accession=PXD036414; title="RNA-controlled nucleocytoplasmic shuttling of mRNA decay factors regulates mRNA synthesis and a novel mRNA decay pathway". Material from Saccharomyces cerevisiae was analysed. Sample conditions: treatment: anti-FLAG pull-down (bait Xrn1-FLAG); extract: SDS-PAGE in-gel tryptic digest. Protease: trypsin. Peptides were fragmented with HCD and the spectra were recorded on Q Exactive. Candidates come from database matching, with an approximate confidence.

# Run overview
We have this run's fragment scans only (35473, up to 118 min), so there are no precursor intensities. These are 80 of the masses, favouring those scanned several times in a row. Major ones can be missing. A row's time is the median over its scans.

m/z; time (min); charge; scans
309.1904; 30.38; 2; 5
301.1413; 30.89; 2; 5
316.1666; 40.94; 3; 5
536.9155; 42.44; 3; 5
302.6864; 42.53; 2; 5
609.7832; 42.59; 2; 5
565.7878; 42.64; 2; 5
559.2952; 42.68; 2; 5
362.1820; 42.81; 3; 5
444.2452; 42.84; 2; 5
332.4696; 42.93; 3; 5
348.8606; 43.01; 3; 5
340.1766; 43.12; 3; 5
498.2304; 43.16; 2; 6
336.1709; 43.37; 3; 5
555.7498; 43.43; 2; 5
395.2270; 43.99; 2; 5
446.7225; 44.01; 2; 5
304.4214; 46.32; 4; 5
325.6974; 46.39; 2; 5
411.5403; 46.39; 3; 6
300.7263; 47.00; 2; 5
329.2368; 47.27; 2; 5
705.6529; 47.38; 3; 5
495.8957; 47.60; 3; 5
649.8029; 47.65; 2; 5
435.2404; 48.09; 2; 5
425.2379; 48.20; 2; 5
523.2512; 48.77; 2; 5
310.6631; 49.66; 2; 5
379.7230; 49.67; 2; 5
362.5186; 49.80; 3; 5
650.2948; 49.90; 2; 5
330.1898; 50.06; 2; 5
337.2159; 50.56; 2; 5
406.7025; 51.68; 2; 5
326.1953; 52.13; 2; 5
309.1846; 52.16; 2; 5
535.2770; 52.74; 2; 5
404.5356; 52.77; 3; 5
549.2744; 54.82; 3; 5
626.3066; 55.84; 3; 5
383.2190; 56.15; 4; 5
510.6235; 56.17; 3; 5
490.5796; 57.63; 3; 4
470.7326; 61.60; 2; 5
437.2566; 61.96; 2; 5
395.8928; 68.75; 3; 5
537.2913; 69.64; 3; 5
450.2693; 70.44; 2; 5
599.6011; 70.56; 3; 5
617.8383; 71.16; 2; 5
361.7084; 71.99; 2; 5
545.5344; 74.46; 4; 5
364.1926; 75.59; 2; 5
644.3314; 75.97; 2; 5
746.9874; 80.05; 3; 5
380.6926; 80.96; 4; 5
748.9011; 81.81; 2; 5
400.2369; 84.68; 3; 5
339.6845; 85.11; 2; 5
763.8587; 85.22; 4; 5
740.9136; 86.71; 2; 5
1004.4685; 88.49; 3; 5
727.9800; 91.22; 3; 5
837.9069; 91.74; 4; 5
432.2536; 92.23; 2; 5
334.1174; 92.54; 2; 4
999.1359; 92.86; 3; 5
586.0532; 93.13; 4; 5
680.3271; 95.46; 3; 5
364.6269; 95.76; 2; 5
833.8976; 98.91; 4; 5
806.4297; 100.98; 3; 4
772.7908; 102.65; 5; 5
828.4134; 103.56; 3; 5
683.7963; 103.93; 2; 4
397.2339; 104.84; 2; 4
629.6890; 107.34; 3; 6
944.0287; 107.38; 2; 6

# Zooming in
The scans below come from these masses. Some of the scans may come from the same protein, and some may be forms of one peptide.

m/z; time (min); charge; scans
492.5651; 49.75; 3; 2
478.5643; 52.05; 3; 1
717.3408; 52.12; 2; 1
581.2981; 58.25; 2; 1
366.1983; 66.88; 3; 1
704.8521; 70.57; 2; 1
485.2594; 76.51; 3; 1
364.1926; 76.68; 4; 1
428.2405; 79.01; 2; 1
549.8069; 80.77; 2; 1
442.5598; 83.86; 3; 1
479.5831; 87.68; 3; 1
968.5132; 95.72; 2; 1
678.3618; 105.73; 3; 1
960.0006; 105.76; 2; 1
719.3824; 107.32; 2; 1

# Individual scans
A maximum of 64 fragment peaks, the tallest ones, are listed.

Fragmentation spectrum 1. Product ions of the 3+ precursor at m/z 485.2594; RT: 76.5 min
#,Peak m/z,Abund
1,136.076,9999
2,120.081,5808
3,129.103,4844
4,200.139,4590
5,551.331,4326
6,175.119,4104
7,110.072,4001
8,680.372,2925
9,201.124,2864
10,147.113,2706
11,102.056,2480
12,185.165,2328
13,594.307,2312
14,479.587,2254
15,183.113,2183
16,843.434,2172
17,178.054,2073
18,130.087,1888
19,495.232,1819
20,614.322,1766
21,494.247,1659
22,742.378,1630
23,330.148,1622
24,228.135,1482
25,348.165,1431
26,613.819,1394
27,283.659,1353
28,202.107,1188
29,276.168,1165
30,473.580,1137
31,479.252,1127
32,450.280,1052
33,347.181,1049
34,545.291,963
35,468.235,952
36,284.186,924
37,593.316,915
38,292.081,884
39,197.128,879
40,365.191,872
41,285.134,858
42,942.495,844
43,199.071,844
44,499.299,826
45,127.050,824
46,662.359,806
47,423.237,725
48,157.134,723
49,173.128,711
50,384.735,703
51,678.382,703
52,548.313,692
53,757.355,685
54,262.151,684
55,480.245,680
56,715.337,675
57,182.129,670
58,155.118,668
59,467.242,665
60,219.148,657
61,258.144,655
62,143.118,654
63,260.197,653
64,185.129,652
Possible identities: {"QVHFVYETFRK": "99%"}
Source protein: ATP-dependent RNA helicase HCA4 (HCA4, P20448) (or a close relative)
Matched peaks: y1 at 147.11, y3 at 450.28, y4 at 551.33, y4++ at 276.17, y5 at 680.37, y6 at 843.43, y7 at 942.50, y8++ at 545.29, y9++ at 613.82, b2 at 228.14, b3 at 365.19, y1-H2O at 129.10, y1-NH3 at 130.09, y5-H2O at 662.36, b3-H2O at 347.18, b3-NH3 at 348.17, b4-H2O at 494.25, b4-NH3 at 495.23, b5-H2O at 593.32, b5-NH3 at 594.31, b6-NH3 at 757.36, a2 at 200.14, precursor-H2O+++ at 479.25, precursor-NH3+++ at 479.59, internal HF at 285.13, E immonium at 102.06, H immonium at 110.07, F immonium at 120.08, Y immonium at 136.08, y9++ isotope at 614.32

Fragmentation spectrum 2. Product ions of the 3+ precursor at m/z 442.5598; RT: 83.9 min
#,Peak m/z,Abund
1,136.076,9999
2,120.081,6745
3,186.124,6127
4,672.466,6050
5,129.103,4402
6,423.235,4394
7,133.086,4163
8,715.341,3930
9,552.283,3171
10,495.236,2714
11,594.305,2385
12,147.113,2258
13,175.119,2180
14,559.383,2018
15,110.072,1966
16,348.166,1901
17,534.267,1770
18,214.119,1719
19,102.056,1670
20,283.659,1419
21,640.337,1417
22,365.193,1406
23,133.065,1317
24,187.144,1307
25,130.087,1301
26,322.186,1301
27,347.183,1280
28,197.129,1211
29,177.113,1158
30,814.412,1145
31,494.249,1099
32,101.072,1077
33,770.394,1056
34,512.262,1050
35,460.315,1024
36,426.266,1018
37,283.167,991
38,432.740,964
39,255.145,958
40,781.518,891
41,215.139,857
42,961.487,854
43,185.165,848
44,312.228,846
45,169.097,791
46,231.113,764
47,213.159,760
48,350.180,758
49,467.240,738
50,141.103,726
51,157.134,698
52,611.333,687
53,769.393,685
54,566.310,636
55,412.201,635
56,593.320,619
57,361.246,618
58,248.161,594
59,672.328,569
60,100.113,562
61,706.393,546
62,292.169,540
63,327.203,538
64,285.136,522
Compared with scan 1, the neutral mass is about 128.10 Da lighter. Shared peaks include that scan's b3. Moved by the same mass: scan 1's y3 to 322.19 (y2 here), y4 to 423.24 (y3 here), y5 to 552.28 (y4 here), y6 to 715.34 (y5 here), y7 to 814.41 (y6 here).
Possible identities: {"QVHFVYETFR": "99%"}
Source protein: ATP-dependent RNA helicase HCA4 (HCA4, P20448) (or a close relative)
Matched peaks: y1 at 175.12, y2 at 322.19, y3 at 423.24, y4 at 552.28, y5 at 715.34, y6 at 814.41, y7 at 961.49, b3 at 365.19, b4 at 512.26, b5 at 611.33, y4-H2O at 534.27, b3-H2O at 347.18, b3-NH3 at 348.17, b4-H2O at 494.25, b4-NH3 at 495.24, b5-H2O at 593.32, b5-NH3 at 594.31, a1 at 101.07, internal HF at 285.14, E immonium at 102.06, H immonium at 110.07, F immonium at 120.08, Y immonium at 136.08

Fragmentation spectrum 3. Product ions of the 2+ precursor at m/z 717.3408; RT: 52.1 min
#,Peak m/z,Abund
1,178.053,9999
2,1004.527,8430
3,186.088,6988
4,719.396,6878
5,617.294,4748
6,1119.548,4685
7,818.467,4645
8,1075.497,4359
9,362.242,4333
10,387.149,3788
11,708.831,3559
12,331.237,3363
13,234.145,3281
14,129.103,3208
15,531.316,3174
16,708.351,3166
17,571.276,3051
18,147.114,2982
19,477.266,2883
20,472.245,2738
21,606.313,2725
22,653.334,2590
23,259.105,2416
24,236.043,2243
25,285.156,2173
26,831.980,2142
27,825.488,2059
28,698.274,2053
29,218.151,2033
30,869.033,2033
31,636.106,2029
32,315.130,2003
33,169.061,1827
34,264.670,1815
Possible identities: {"ANEDGEVIEDKSK": "99%"}
Source protein: ATP-dependent RNA helicase HCA4 (HCA4, P20448) (or a close relative)
Matched peaks: y1 at 147.11, y2 at 234.15, y3 at 362.24, y4 at 477.27, y5 at 606.31, y6 at 719.40, y7 at 818.47, y9 at 1004.53, y10 at 1119.55, b2 at 186.09, b3 at 315.13, y1-H2O at 129.10, b2-NH3 at 169.06, b7-NH3 at 698.27, precursor-NH3++ at 708.83

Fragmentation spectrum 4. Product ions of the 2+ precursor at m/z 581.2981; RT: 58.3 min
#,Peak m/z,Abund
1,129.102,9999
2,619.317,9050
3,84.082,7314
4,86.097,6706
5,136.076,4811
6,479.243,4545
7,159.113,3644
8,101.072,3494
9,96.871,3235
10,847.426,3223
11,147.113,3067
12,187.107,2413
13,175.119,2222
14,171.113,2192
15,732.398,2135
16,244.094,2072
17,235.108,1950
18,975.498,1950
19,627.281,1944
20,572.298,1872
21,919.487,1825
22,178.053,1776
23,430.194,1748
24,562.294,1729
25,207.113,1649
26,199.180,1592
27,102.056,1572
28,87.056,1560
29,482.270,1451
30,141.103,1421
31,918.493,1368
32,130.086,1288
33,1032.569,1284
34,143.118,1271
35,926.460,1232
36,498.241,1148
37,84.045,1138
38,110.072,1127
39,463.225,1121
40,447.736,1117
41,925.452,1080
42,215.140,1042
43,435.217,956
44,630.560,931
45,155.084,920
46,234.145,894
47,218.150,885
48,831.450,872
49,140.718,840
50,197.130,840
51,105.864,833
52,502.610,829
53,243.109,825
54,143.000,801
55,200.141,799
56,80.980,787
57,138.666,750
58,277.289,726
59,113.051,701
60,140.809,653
Possible identities: {"SVQDLGGSATAR": "99%"}
Source protein: Nucleoporin NDC1 (NDC1, P32500)
Matched peaks: y1 at 175.12, y6 at 562.29, y7 at 619.32, y8 at 732.40, y9 at 847.43, b2 at 187.11, b4 at 430.19, y10-H2O++ at 479.24, a2 at 159.11, Q-NH3 immonium at 84.05, L/I immonium at 86.10, Q immonium at 101.07

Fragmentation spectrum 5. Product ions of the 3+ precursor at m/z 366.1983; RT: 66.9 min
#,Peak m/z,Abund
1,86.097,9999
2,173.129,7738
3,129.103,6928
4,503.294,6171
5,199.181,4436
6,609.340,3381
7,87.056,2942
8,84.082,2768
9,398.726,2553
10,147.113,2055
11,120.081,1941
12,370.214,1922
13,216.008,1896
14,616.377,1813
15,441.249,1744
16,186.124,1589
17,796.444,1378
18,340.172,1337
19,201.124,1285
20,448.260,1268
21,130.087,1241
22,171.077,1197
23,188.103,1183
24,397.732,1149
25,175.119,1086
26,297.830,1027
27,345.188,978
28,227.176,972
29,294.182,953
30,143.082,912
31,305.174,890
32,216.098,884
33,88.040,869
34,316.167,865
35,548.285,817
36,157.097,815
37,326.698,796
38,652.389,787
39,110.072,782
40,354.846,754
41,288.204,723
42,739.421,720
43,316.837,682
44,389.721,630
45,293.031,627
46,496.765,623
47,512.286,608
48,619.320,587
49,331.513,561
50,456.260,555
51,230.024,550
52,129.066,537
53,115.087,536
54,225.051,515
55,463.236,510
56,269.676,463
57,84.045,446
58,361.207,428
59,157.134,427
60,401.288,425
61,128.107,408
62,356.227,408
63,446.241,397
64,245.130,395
Possible identities: {"NTSGKPFAFK": "99%"}
Source protein: Peptidyl-prolyl cis-trans isomerase (FPR3, P38911)
Matched peaks: y1 at 147.11, y2 at 294.18, y4 at 512.29, y5 at 609.34, y5++ at 305.17, y7++ at 397.73, y8++ at 441.25, b2 at 216.10, y1-H2O at 129.10, y1-NH3 at 130.09, a1 at 87.06, a2 at 188.10, K-NH3 immonium at 84.08, F immonium at 120.08

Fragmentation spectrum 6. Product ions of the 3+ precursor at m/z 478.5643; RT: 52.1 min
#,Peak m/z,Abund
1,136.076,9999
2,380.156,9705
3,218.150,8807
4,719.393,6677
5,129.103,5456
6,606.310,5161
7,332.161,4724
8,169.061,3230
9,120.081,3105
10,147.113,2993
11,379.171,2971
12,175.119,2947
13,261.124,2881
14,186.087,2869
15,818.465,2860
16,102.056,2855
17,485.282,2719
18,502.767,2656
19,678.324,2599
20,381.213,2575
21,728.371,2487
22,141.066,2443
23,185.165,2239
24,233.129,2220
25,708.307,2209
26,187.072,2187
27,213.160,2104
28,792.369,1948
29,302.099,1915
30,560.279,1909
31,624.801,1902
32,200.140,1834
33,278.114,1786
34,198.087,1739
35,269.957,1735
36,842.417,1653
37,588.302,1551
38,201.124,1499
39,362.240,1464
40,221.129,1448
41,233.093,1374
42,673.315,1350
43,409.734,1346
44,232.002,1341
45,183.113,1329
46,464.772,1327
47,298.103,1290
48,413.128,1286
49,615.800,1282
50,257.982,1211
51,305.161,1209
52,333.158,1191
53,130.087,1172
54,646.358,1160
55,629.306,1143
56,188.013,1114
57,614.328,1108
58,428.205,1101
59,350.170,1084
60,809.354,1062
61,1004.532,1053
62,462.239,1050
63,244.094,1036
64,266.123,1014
Same neutral mass as scan 3, in a different charge state and at about the same time. Recurring here: that scan's b2, y1, y3, y5, y6, y7 and y9.
Possible identities: {"ANEDGEVIEDKSK": "99%"}
Source protein: ATP-dependent RNA helicase HCA4 (HCA4, P20448) (or a close relative)
Matched peaks: y1 at 147.11, y3 at 362.24, y5 at 606.31, y6 at 719.39, y7 at 818.47, y7++ at 409.73, y9 at 1004.53, y9++ at 502.77, y10++ at 560.28, y11++ at 624.80, b2 at 186.09, y1-H2O at 129.10, y1-NH3 at 130.09, y5-H2O at 588.30, y11-H2O++ at 615.80, y12-NH3++ at 673.32, b2-NH3 at 169.06, b3-NH3 at 298.10, b4-NH3 at 413.13, internal EDG at 302.10, E immonium at 102.06

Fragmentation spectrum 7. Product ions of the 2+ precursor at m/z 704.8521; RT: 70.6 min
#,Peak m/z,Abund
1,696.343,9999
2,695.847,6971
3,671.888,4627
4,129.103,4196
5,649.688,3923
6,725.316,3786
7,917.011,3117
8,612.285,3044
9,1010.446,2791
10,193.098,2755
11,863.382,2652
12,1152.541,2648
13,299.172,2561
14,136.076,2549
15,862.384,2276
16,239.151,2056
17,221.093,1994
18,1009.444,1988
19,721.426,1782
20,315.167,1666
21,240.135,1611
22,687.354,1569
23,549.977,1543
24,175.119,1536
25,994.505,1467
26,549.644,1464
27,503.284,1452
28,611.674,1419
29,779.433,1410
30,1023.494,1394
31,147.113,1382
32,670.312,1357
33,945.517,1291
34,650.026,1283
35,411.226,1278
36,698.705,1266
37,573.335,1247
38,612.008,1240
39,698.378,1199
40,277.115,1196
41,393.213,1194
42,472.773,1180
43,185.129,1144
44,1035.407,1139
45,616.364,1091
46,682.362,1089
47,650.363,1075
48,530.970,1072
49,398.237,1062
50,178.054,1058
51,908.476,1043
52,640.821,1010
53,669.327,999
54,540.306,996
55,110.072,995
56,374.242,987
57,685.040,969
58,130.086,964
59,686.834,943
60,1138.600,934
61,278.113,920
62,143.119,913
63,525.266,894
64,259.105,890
Possible identities: {"QKEDEYIENLK": "99%"}
Source protein: ATP-dependent RNA helicase HCA4 (HCA4, P20448) (or a close relative)
Matched peaks: y1 at 147.11, y3 at 374.24, y4 at 503.28, y5 at 616.36, y6 at 779.43, y7 at 908.48, y8 at 1023.49, y9 at 1152.54, y10++ at 640.82, y1-H2O at 129.10, y1-NH3 at 130.09, b2-H2O at 239.15, b2-NH3 at 240.14, precursor-H2O++ at 695.85, precursor-NH3++ at 696.34, Y immonium at 136.08

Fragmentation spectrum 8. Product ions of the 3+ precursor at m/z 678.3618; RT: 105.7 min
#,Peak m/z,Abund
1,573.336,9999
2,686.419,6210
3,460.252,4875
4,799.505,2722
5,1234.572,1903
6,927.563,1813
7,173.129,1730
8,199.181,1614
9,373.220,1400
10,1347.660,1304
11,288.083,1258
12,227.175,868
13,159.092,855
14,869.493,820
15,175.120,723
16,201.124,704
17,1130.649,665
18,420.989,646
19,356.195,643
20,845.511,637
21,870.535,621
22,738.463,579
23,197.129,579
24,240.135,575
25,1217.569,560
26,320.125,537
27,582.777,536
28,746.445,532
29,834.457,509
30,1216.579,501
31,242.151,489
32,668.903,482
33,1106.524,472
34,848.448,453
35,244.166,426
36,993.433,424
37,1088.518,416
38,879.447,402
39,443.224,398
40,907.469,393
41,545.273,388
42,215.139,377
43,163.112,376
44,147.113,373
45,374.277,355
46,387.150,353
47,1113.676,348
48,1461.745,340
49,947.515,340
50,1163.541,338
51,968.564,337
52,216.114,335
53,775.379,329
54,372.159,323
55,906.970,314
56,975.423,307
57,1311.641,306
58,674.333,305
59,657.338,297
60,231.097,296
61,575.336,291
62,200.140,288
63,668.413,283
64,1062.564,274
Possible identities: {"EKWTEFDGLGALIISPTR": "99%"}
Source protein: ATP-dependent RNA helicase HCA4 (HCA4, P20448) (or a close relative)
Matched peaks: y1 at 175.12, y3 at 373.22, y4 at 460.25, y5 at 573.34, y6 at 686.42, y7 at 799.51, y8 at 870.54, y9 at 927.56, b4 at 545.27, b8 at 993.43, b9 at 1106.52, b10 at 1163.54, b11 at 1234.57, b12 at 1347.66, b12++ at 674.33, y3-NH3 at 356.20, y4-NH3 at 443.22, y6-H2O at 668.41, b2-H2O at 240.14, b8-H2O at 975.42, internal IS-CO at 173.13, internal LI-CO at 199.18, internal IS at 201.12, internal LI at 227.18, internal TE at 231.10, internal LGA at 242.15, internal FDG at 320.13, W immonium at 159.09

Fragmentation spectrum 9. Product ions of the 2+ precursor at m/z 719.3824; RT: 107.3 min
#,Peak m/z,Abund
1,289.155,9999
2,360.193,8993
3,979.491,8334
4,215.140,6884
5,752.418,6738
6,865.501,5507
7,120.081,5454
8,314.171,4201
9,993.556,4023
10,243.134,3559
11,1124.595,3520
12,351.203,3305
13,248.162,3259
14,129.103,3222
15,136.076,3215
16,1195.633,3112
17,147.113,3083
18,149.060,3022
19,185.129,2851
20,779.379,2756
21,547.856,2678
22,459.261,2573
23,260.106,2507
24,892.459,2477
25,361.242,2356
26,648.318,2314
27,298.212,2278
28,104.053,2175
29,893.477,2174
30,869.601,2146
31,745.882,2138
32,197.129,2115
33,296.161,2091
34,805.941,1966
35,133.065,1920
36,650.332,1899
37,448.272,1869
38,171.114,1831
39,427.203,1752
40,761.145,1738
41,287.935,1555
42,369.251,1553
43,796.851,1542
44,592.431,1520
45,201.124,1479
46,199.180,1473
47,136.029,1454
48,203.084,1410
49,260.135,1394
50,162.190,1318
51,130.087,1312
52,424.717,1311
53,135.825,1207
Possible identities: {"ELAMQIYEVLTK": "90%"}
Source protein: ATP-dependent RNA helicase HCA4 (HCA4, P20448) (or a close relative)
Matched peaks: y1 at 147.11, y2 at 248.16, y3 at 361.24, y6 at 752.42, y7 at 865.50, y8 at 993.56, y9 at 1124.60, y10 at 1195.63, b2 at 243.13, b3 at 314.17, y1-H2O at 129.10, y1-NH3 at 130.09, b3-H2O at 296.16, b4-H2O at 427.20, a2 at 215.14, M immonium at 104.05, Y immonium at 136.08

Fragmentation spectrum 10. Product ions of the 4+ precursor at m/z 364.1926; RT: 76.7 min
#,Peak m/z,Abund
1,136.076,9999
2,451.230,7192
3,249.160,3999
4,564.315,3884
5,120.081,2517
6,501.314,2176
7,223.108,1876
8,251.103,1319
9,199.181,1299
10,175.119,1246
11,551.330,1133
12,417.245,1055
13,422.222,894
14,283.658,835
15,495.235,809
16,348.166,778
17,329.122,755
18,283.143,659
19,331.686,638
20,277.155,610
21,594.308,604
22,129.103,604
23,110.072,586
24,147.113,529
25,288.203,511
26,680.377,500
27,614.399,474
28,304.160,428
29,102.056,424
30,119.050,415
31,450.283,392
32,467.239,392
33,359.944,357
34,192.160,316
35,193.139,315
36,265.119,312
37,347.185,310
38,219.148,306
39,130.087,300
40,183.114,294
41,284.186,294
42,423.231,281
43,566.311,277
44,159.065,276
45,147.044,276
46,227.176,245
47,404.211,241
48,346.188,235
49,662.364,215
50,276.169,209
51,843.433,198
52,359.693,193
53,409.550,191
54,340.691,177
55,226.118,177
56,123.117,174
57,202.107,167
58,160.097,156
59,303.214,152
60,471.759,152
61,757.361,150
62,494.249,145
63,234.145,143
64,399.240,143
Same neutral mass as scan 1, at another charge and at about the same time. The peaks in common include scan 1's y1, y3, y4, y4++, y5 and y6.
Possible identities: {"QVHFVYETFRK": "90%"}
Source protein: ATP-dependent RNA helicase HCA4 (HCA4, P20448) (or a close relative)
Matched peaks: y1 at 147.11, y2 at 303.21, y3 at 450.28, y4 at 551.33, y4++ at 276.17, y5 at 680.38, y5++ at 340.69, y6 at 843.43, y6++ at 422.22, y7++ at 471.76, y9+++ at 409.55, y1-H2O at 129.10, y1-NH3 at 130.09, y5-H2O at 662.36, y5-H2O++ at 331.69, b3-H2O at 347.19, b3-NH3 at 348.17, b4-H2O at 494.25, b4-NH3 at 495.24, b5-NH3 at 594.31, b6-NH3 at 757.36, precursor-H2O++++ at 359.69, E immonium at 102.06, H immonium at 110.07, F immonium at 120.08, Y immonium at 136.08

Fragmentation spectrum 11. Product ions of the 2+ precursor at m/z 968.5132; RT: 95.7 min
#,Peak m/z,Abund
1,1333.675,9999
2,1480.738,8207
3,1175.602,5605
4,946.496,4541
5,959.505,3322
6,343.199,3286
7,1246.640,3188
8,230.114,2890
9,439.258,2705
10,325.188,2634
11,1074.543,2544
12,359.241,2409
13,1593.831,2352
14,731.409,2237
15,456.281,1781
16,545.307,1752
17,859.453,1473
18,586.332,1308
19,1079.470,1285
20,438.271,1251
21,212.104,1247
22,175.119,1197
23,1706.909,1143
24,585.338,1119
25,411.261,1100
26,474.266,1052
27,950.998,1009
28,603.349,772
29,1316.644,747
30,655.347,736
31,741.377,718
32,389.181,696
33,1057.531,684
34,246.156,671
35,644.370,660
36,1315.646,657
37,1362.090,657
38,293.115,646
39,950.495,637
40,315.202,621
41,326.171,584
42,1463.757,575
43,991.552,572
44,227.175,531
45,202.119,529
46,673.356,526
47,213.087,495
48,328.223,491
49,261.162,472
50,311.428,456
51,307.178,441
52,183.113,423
Possible identities: {"QTLLFSATQSQSVADLAR": "99%"}
Source protein: ATP-dependent RNA helicase HCA4 (HCA4, P20448) (or a close relative)
Matched peaks: y1 at 175.12, y2 at 246.16, y3 at 359.24, y4 at 474.27, y5 at 545.31, y6 at 644.37, y7 at 731.41, y8 at 859.45, y9 at 946.50, y10 at 1074.54, y11 at 1175.60, y12 at 1246.64, y13 at 1333.68, y14 at 1480.74, y15 at 1593.83, y16 at 1706.91, b2 at 230.11, b3 at 343.20, b4 at 456.28, b5 at 603.35, y10-NH3 at 1057.53, y13-H2O at 1315.65, y13-NH3 at 1316.64, b2-H2O at 212.10, b2-NH3 at 213.09, b3-H2O at 325.19, b3-NH3 at 326.17, b4-H2O at 438.27, b4-NH3 at 439.26, b5-H2O at 585.34, b5-NH3 at 586.33, b6-NH3 at 673.36, a2 at 202.12, a3 at 315.20, precursor-H2O++ at 959.51, internal LL at 227.18, internal LF at 261.16, internal TLL at 328.22

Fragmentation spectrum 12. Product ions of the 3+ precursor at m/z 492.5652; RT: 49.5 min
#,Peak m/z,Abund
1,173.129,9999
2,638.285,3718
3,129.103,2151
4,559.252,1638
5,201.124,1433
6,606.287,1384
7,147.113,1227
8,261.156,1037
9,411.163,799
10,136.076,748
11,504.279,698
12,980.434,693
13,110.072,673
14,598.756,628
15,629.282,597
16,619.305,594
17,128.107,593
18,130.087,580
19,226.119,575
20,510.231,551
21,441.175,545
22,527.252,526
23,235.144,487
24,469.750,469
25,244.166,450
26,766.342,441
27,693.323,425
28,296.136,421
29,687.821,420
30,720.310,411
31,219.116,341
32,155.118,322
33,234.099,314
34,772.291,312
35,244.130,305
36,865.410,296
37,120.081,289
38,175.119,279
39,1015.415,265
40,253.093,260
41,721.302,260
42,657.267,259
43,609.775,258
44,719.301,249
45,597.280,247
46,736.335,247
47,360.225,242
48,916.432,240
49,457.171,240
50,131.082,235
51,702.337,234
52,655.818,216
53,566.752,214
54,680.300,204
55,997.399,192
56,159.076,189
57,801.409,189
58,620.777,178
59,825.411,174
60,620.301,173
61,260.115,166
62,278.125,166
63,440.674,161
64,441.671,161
Possible identities: {"TVGTHDVM(ox)DGSVNK": "99%"}
Source protein: ATP-dependent RNA helicase HCA4 (HCA4, P20448) (or a close relative)
Matched peaks: y1 at 147.11, y2 at 261.16, y2++ at 131.08, y3 at 360.23, y5 at 504.28, y6 at 619.31, y7 at 766.34, y8 at 865.41, y9 at 980.43, y10++ at 559.25, y11++ at 609.78, y12++ at 638.29, y13++ at 687.82, b2 at 201.12, y1-H2O at 129.10, y1-NH3 at 130.09, y2-NH3 at 244.13, y8-CH4SO at 801.41, y9-CH4SO at 916.43, y10-CH4SO++ at 527.25, y12-CH4SO++ at 606.29, y12-H2O++ at 629.28, y13-CH4SO++ at 655.82, a2 at 173.13, internal GT at 159.08, internal HD at 253.09, internal GTH-H2O at 278.13, internal GTH at 296.14, internal GTHD at 411.16, H immonium at 110.07

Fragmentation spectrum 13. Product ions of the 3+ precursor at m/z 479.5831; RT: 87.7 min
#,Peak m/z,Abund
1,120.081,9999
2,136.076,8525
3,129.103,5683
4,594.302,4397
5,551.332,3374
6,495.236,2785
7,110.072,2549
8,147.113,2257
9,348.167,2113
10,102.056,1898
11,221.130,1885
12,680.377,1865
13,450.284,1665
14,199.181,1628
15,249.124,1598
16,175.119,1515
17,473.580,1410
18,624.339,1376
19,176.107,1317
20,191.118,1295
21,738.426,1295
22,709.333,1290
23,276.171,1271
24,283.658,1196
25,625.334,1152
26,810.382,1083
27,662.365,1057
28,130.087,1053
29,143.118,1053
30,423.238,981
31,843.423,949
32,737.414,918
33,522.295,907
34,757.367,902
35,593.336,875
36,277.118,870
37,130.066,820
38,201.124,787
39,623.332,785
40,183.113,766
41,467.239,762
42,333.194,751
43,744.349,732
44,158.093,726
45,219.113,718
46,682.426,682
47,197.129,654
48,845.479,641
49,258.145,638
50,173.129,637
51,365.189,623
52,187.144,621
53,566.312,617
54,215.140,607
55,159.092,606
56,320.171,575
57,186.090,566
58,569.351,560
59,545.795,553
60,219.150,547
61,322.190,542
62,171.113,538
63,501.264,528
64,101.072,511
Compared with scan 10, this peptide measures about 17.01 Da lighter. Recurring here: scan 10's y1, y3, y4, y4++ and y5.
Possible identities: {"(pyro)-QVHFVYETFRK": "99%"}
Source protein: ATP-dependent RNA helicase HCA4 (HCA4, P20448) (or a close relative)
Matched peaks: y1 at 147.11, y3 at 450.28, y4 at 551.33, y4++ at 276.17, y5 at 680.38, b3 at 348.17, b4 at 495.24, b5 at 594.30, b6 at 757.37, y1-H2O at 129.10, y1-NH3 at 130.09, y5-H2O at 662.37, a2 at 183.11, a3 at 320.17, a4 at 467.24, a5 at 566.31, precursor-H2O+++ at 473.58, internal TF-CO at 221.13, internal TF at 249.12, Q immonium at 101.07, E immonium at 102.06, H immonium at 110.07, F immonium at 120.08, Y immonium at 136.08

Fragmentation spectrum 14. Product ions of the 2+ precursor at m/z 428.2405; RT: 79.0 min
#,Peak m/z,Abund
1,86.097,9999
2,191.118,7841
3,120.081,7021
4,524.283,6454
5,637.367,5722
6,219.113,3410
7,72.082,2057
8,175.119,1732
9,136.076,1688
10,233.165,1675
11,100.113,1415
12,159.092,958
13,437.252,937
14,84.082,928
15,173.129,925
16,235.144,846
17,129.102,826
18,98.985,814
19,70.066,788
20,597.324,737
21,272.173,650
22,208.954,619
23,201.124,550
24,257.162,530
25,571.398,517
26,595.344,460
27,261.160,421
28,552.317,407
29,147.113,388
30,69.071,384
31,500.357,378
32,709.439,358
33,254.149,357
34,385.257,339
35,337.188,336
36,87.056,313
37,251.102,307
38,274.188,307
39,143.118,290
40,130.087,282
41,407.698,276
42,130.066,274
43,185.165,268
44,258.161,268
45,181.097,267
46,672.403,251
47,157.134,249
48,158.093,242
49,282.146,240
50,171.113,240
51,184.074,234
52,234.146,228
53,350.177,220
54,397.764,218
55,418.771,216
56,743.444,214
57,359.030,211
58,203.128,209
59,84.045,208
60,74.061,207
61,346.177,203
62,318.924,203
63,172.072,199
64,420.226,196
Possible identities: {"AFISYVR": "99%"}
Source protein: ATP-dependent RNA helicase HCA4 (HCA4, P20448) (or a close relative)
Matched peaks: y1 at 175.12, y2 at 274.19, y3 at 437.25, y4 at 524.28, y5 at 637.37, b2 at 219.11, y1-NH3 at 158.09, y2-NH3 at 257.16, y3-NH3 at 420.23, a2 at 191.12, internal IS-CO at 173.13, internal IS at 201.12, internal FI-CO at 233.17, internal SY at 251.10, internal FI at 261.16, V immonium at 72.08, L/I immonium at 86.10, F immonium at 120.08, Y immonium at 136.08

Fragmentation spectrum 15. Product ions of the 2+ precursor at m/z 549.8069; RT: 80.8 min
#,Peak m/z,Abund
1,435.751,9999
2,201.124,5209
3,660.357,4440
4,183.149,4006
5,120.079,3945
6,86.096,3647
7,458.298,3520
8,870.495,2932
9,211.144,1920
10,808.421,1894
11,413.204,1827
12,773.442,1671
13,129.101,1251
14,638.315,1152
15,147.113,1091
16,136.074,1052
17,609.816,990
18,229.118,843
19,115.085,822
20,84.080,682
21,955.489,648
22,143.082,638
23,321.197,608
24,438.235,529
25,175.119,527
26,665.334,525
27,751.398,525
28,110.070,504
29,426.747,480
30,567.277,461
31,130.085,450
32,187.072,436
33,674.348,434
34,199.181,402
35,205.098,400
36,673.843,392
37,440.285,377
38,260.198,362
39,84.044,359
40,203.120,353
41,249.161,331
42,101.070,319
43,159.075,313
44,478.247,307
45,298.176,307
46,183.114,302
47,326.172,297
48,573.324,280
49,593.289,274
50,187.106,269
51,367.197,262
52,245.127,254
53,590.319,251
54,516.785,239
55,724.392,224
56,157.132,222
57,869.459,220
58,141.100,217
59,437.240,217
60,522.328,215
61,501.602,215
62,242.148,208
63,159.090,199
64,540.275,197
Possible identities: {"DLPISDPTLK": "99%"}
Source protein: ATP-dependent RNA helicase HCA4 (HCA4, P20448) (or a close relative)
Matched peaks: y1 at 147.11, y2 at 260.20, y4 at 458.30, y5 at 573.32, y6 at 660.36, y7 at 773.44, y8 at 870.50, y8++ at 435.75, b2 at 229.12, b3 at 326.17, y1-H2O at 129.10, y1-NH3 at 130.09, y4-H2O at 440.29, y8-H2O++ at 426.75, a2 at 201.12, a3 at 298.18, internal LP-CO at 183.15, internal LP at 211.14, internal PISD at 413.20, K-NH3 immonium at 84.08, L/I immonium at 86.10

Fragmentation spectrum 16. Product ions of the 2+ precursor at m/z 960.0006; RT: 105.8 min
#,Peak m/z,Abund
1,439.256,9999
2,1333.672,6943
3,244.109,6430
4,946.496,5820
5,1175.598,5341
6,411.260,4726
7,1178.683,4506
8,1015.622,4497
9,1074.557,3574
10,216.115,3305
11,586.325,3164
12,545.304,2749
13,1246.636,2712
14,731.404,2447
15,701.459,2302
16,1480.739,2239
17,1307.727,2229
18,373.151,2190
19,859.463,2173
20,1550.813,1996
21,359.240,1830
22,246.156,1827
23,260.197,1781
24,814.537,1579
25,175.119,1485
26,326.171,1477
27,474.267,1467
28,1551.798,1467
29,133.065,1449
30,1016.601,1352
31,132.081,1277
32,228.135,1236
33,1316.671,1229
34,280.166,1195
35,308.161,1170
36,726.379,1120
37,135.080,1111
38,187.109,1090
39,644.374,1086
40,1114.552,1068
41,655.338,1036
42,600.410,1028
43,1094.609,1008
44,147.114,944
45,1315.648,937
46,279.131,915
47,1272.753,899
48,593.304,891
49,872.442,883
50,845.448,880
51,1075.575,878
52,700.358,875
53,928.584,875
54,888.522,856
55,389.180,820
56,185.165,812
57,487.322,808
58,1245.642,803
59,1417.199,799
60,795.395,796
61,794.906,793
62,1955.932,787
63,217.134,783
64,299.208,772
Against scan 11, this peptide measures about 17.03 Da lighter. The peaks in common include scan 11's y7, y8, y9, y10, y11, y12, y13 and y14. Shifted by that mass: that scan's b3 to 326.17, b4 to 439.26, b5 to 586.33.
Possible identities: {"(pyro)-QTLLFSATQSQSVADLAR": "99%"}
Source protein: ATP-dependent RNA helicase HCA4 (HCA4, P20448) (or a close relative)
Matched peaks: y1 at 175.12, y2 at 246.16, y3 at 359.24, y4 at 474.27, y5 at 545.30, y6 at 644.37, y7 at 731.40, y8 at 859.46, y9 at 946.50, y10 at 1074.56, y11 at 1175.60, y12 at 1246.64, y13 at 1333.67, y14 at 1480.74, b3 at 326.17, b4 at 439.26, b5 at 586.33, b8 at 845.45, b3-H2O at 308.16, b7-H2O at 726.38, a4 at 411.26, internal SV at 187.11

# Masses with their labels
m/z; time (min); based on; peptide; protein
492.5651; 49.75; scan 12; TVGTHDVM(ox)DGSVNK; HCA4 (or a close relative)
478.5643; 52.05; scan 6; ANEDGEVIEDKSK; HCA4 (or a close relative)
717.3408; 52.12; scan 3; ANEDGEVIEDKSK; HCA4 (or a close relative)
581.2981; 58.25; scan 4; SVQDLGGSATAR; NDC1
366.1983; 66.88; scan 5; NTSGKPFAFK; FPR3
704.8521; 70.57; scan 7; QKEDEYIENLK; HCA4 (or a close relative)
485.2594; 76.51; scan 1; QVHFVYETFRK; HCA4 (or a close relative)
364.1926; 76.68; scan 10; QVHFVYETFRK; HCA4 (or a close relative)
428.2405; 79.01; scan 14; AFISYVR; HCA4 (or a close relative)
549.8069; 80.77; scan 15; DLPISDPTLK; HCA4 (or a close relative)
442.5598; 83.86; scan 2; QVHFVYETFR; HCA4 (or a close relative)
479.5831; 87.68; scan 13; (pyro)-QVHFVYETFRK; HCA4 (or a close relative)
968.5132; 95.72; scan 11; QTLLFSATQSQSVADLAR; HCA4 (or a close relative)
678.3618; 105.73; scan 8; EKWTEFDGLGALIISPTR; HCA4 (or a close relative)
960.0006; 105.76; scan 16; (pyro)-QTLLFSATQSQSVADLAR; HCA4 (or a close relative)
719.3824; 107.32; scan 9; ELAMQIYEVLTK; HCA4 (or a close relative)

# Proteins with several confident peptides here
- Scans 1, 2, 3, 6, 7, 8, 9, 10, 11, 12, 13, 14, 15 and 16: 10 peptides of ATP-dependent RNA helicase HCA4 (HCA4, P20448). These scans cover residues 17-27, 45-54, 106-135, 220-237, 245-258, 303-313, 450-456 and 516-528 of its 770 residues. Each could also come from a close relative.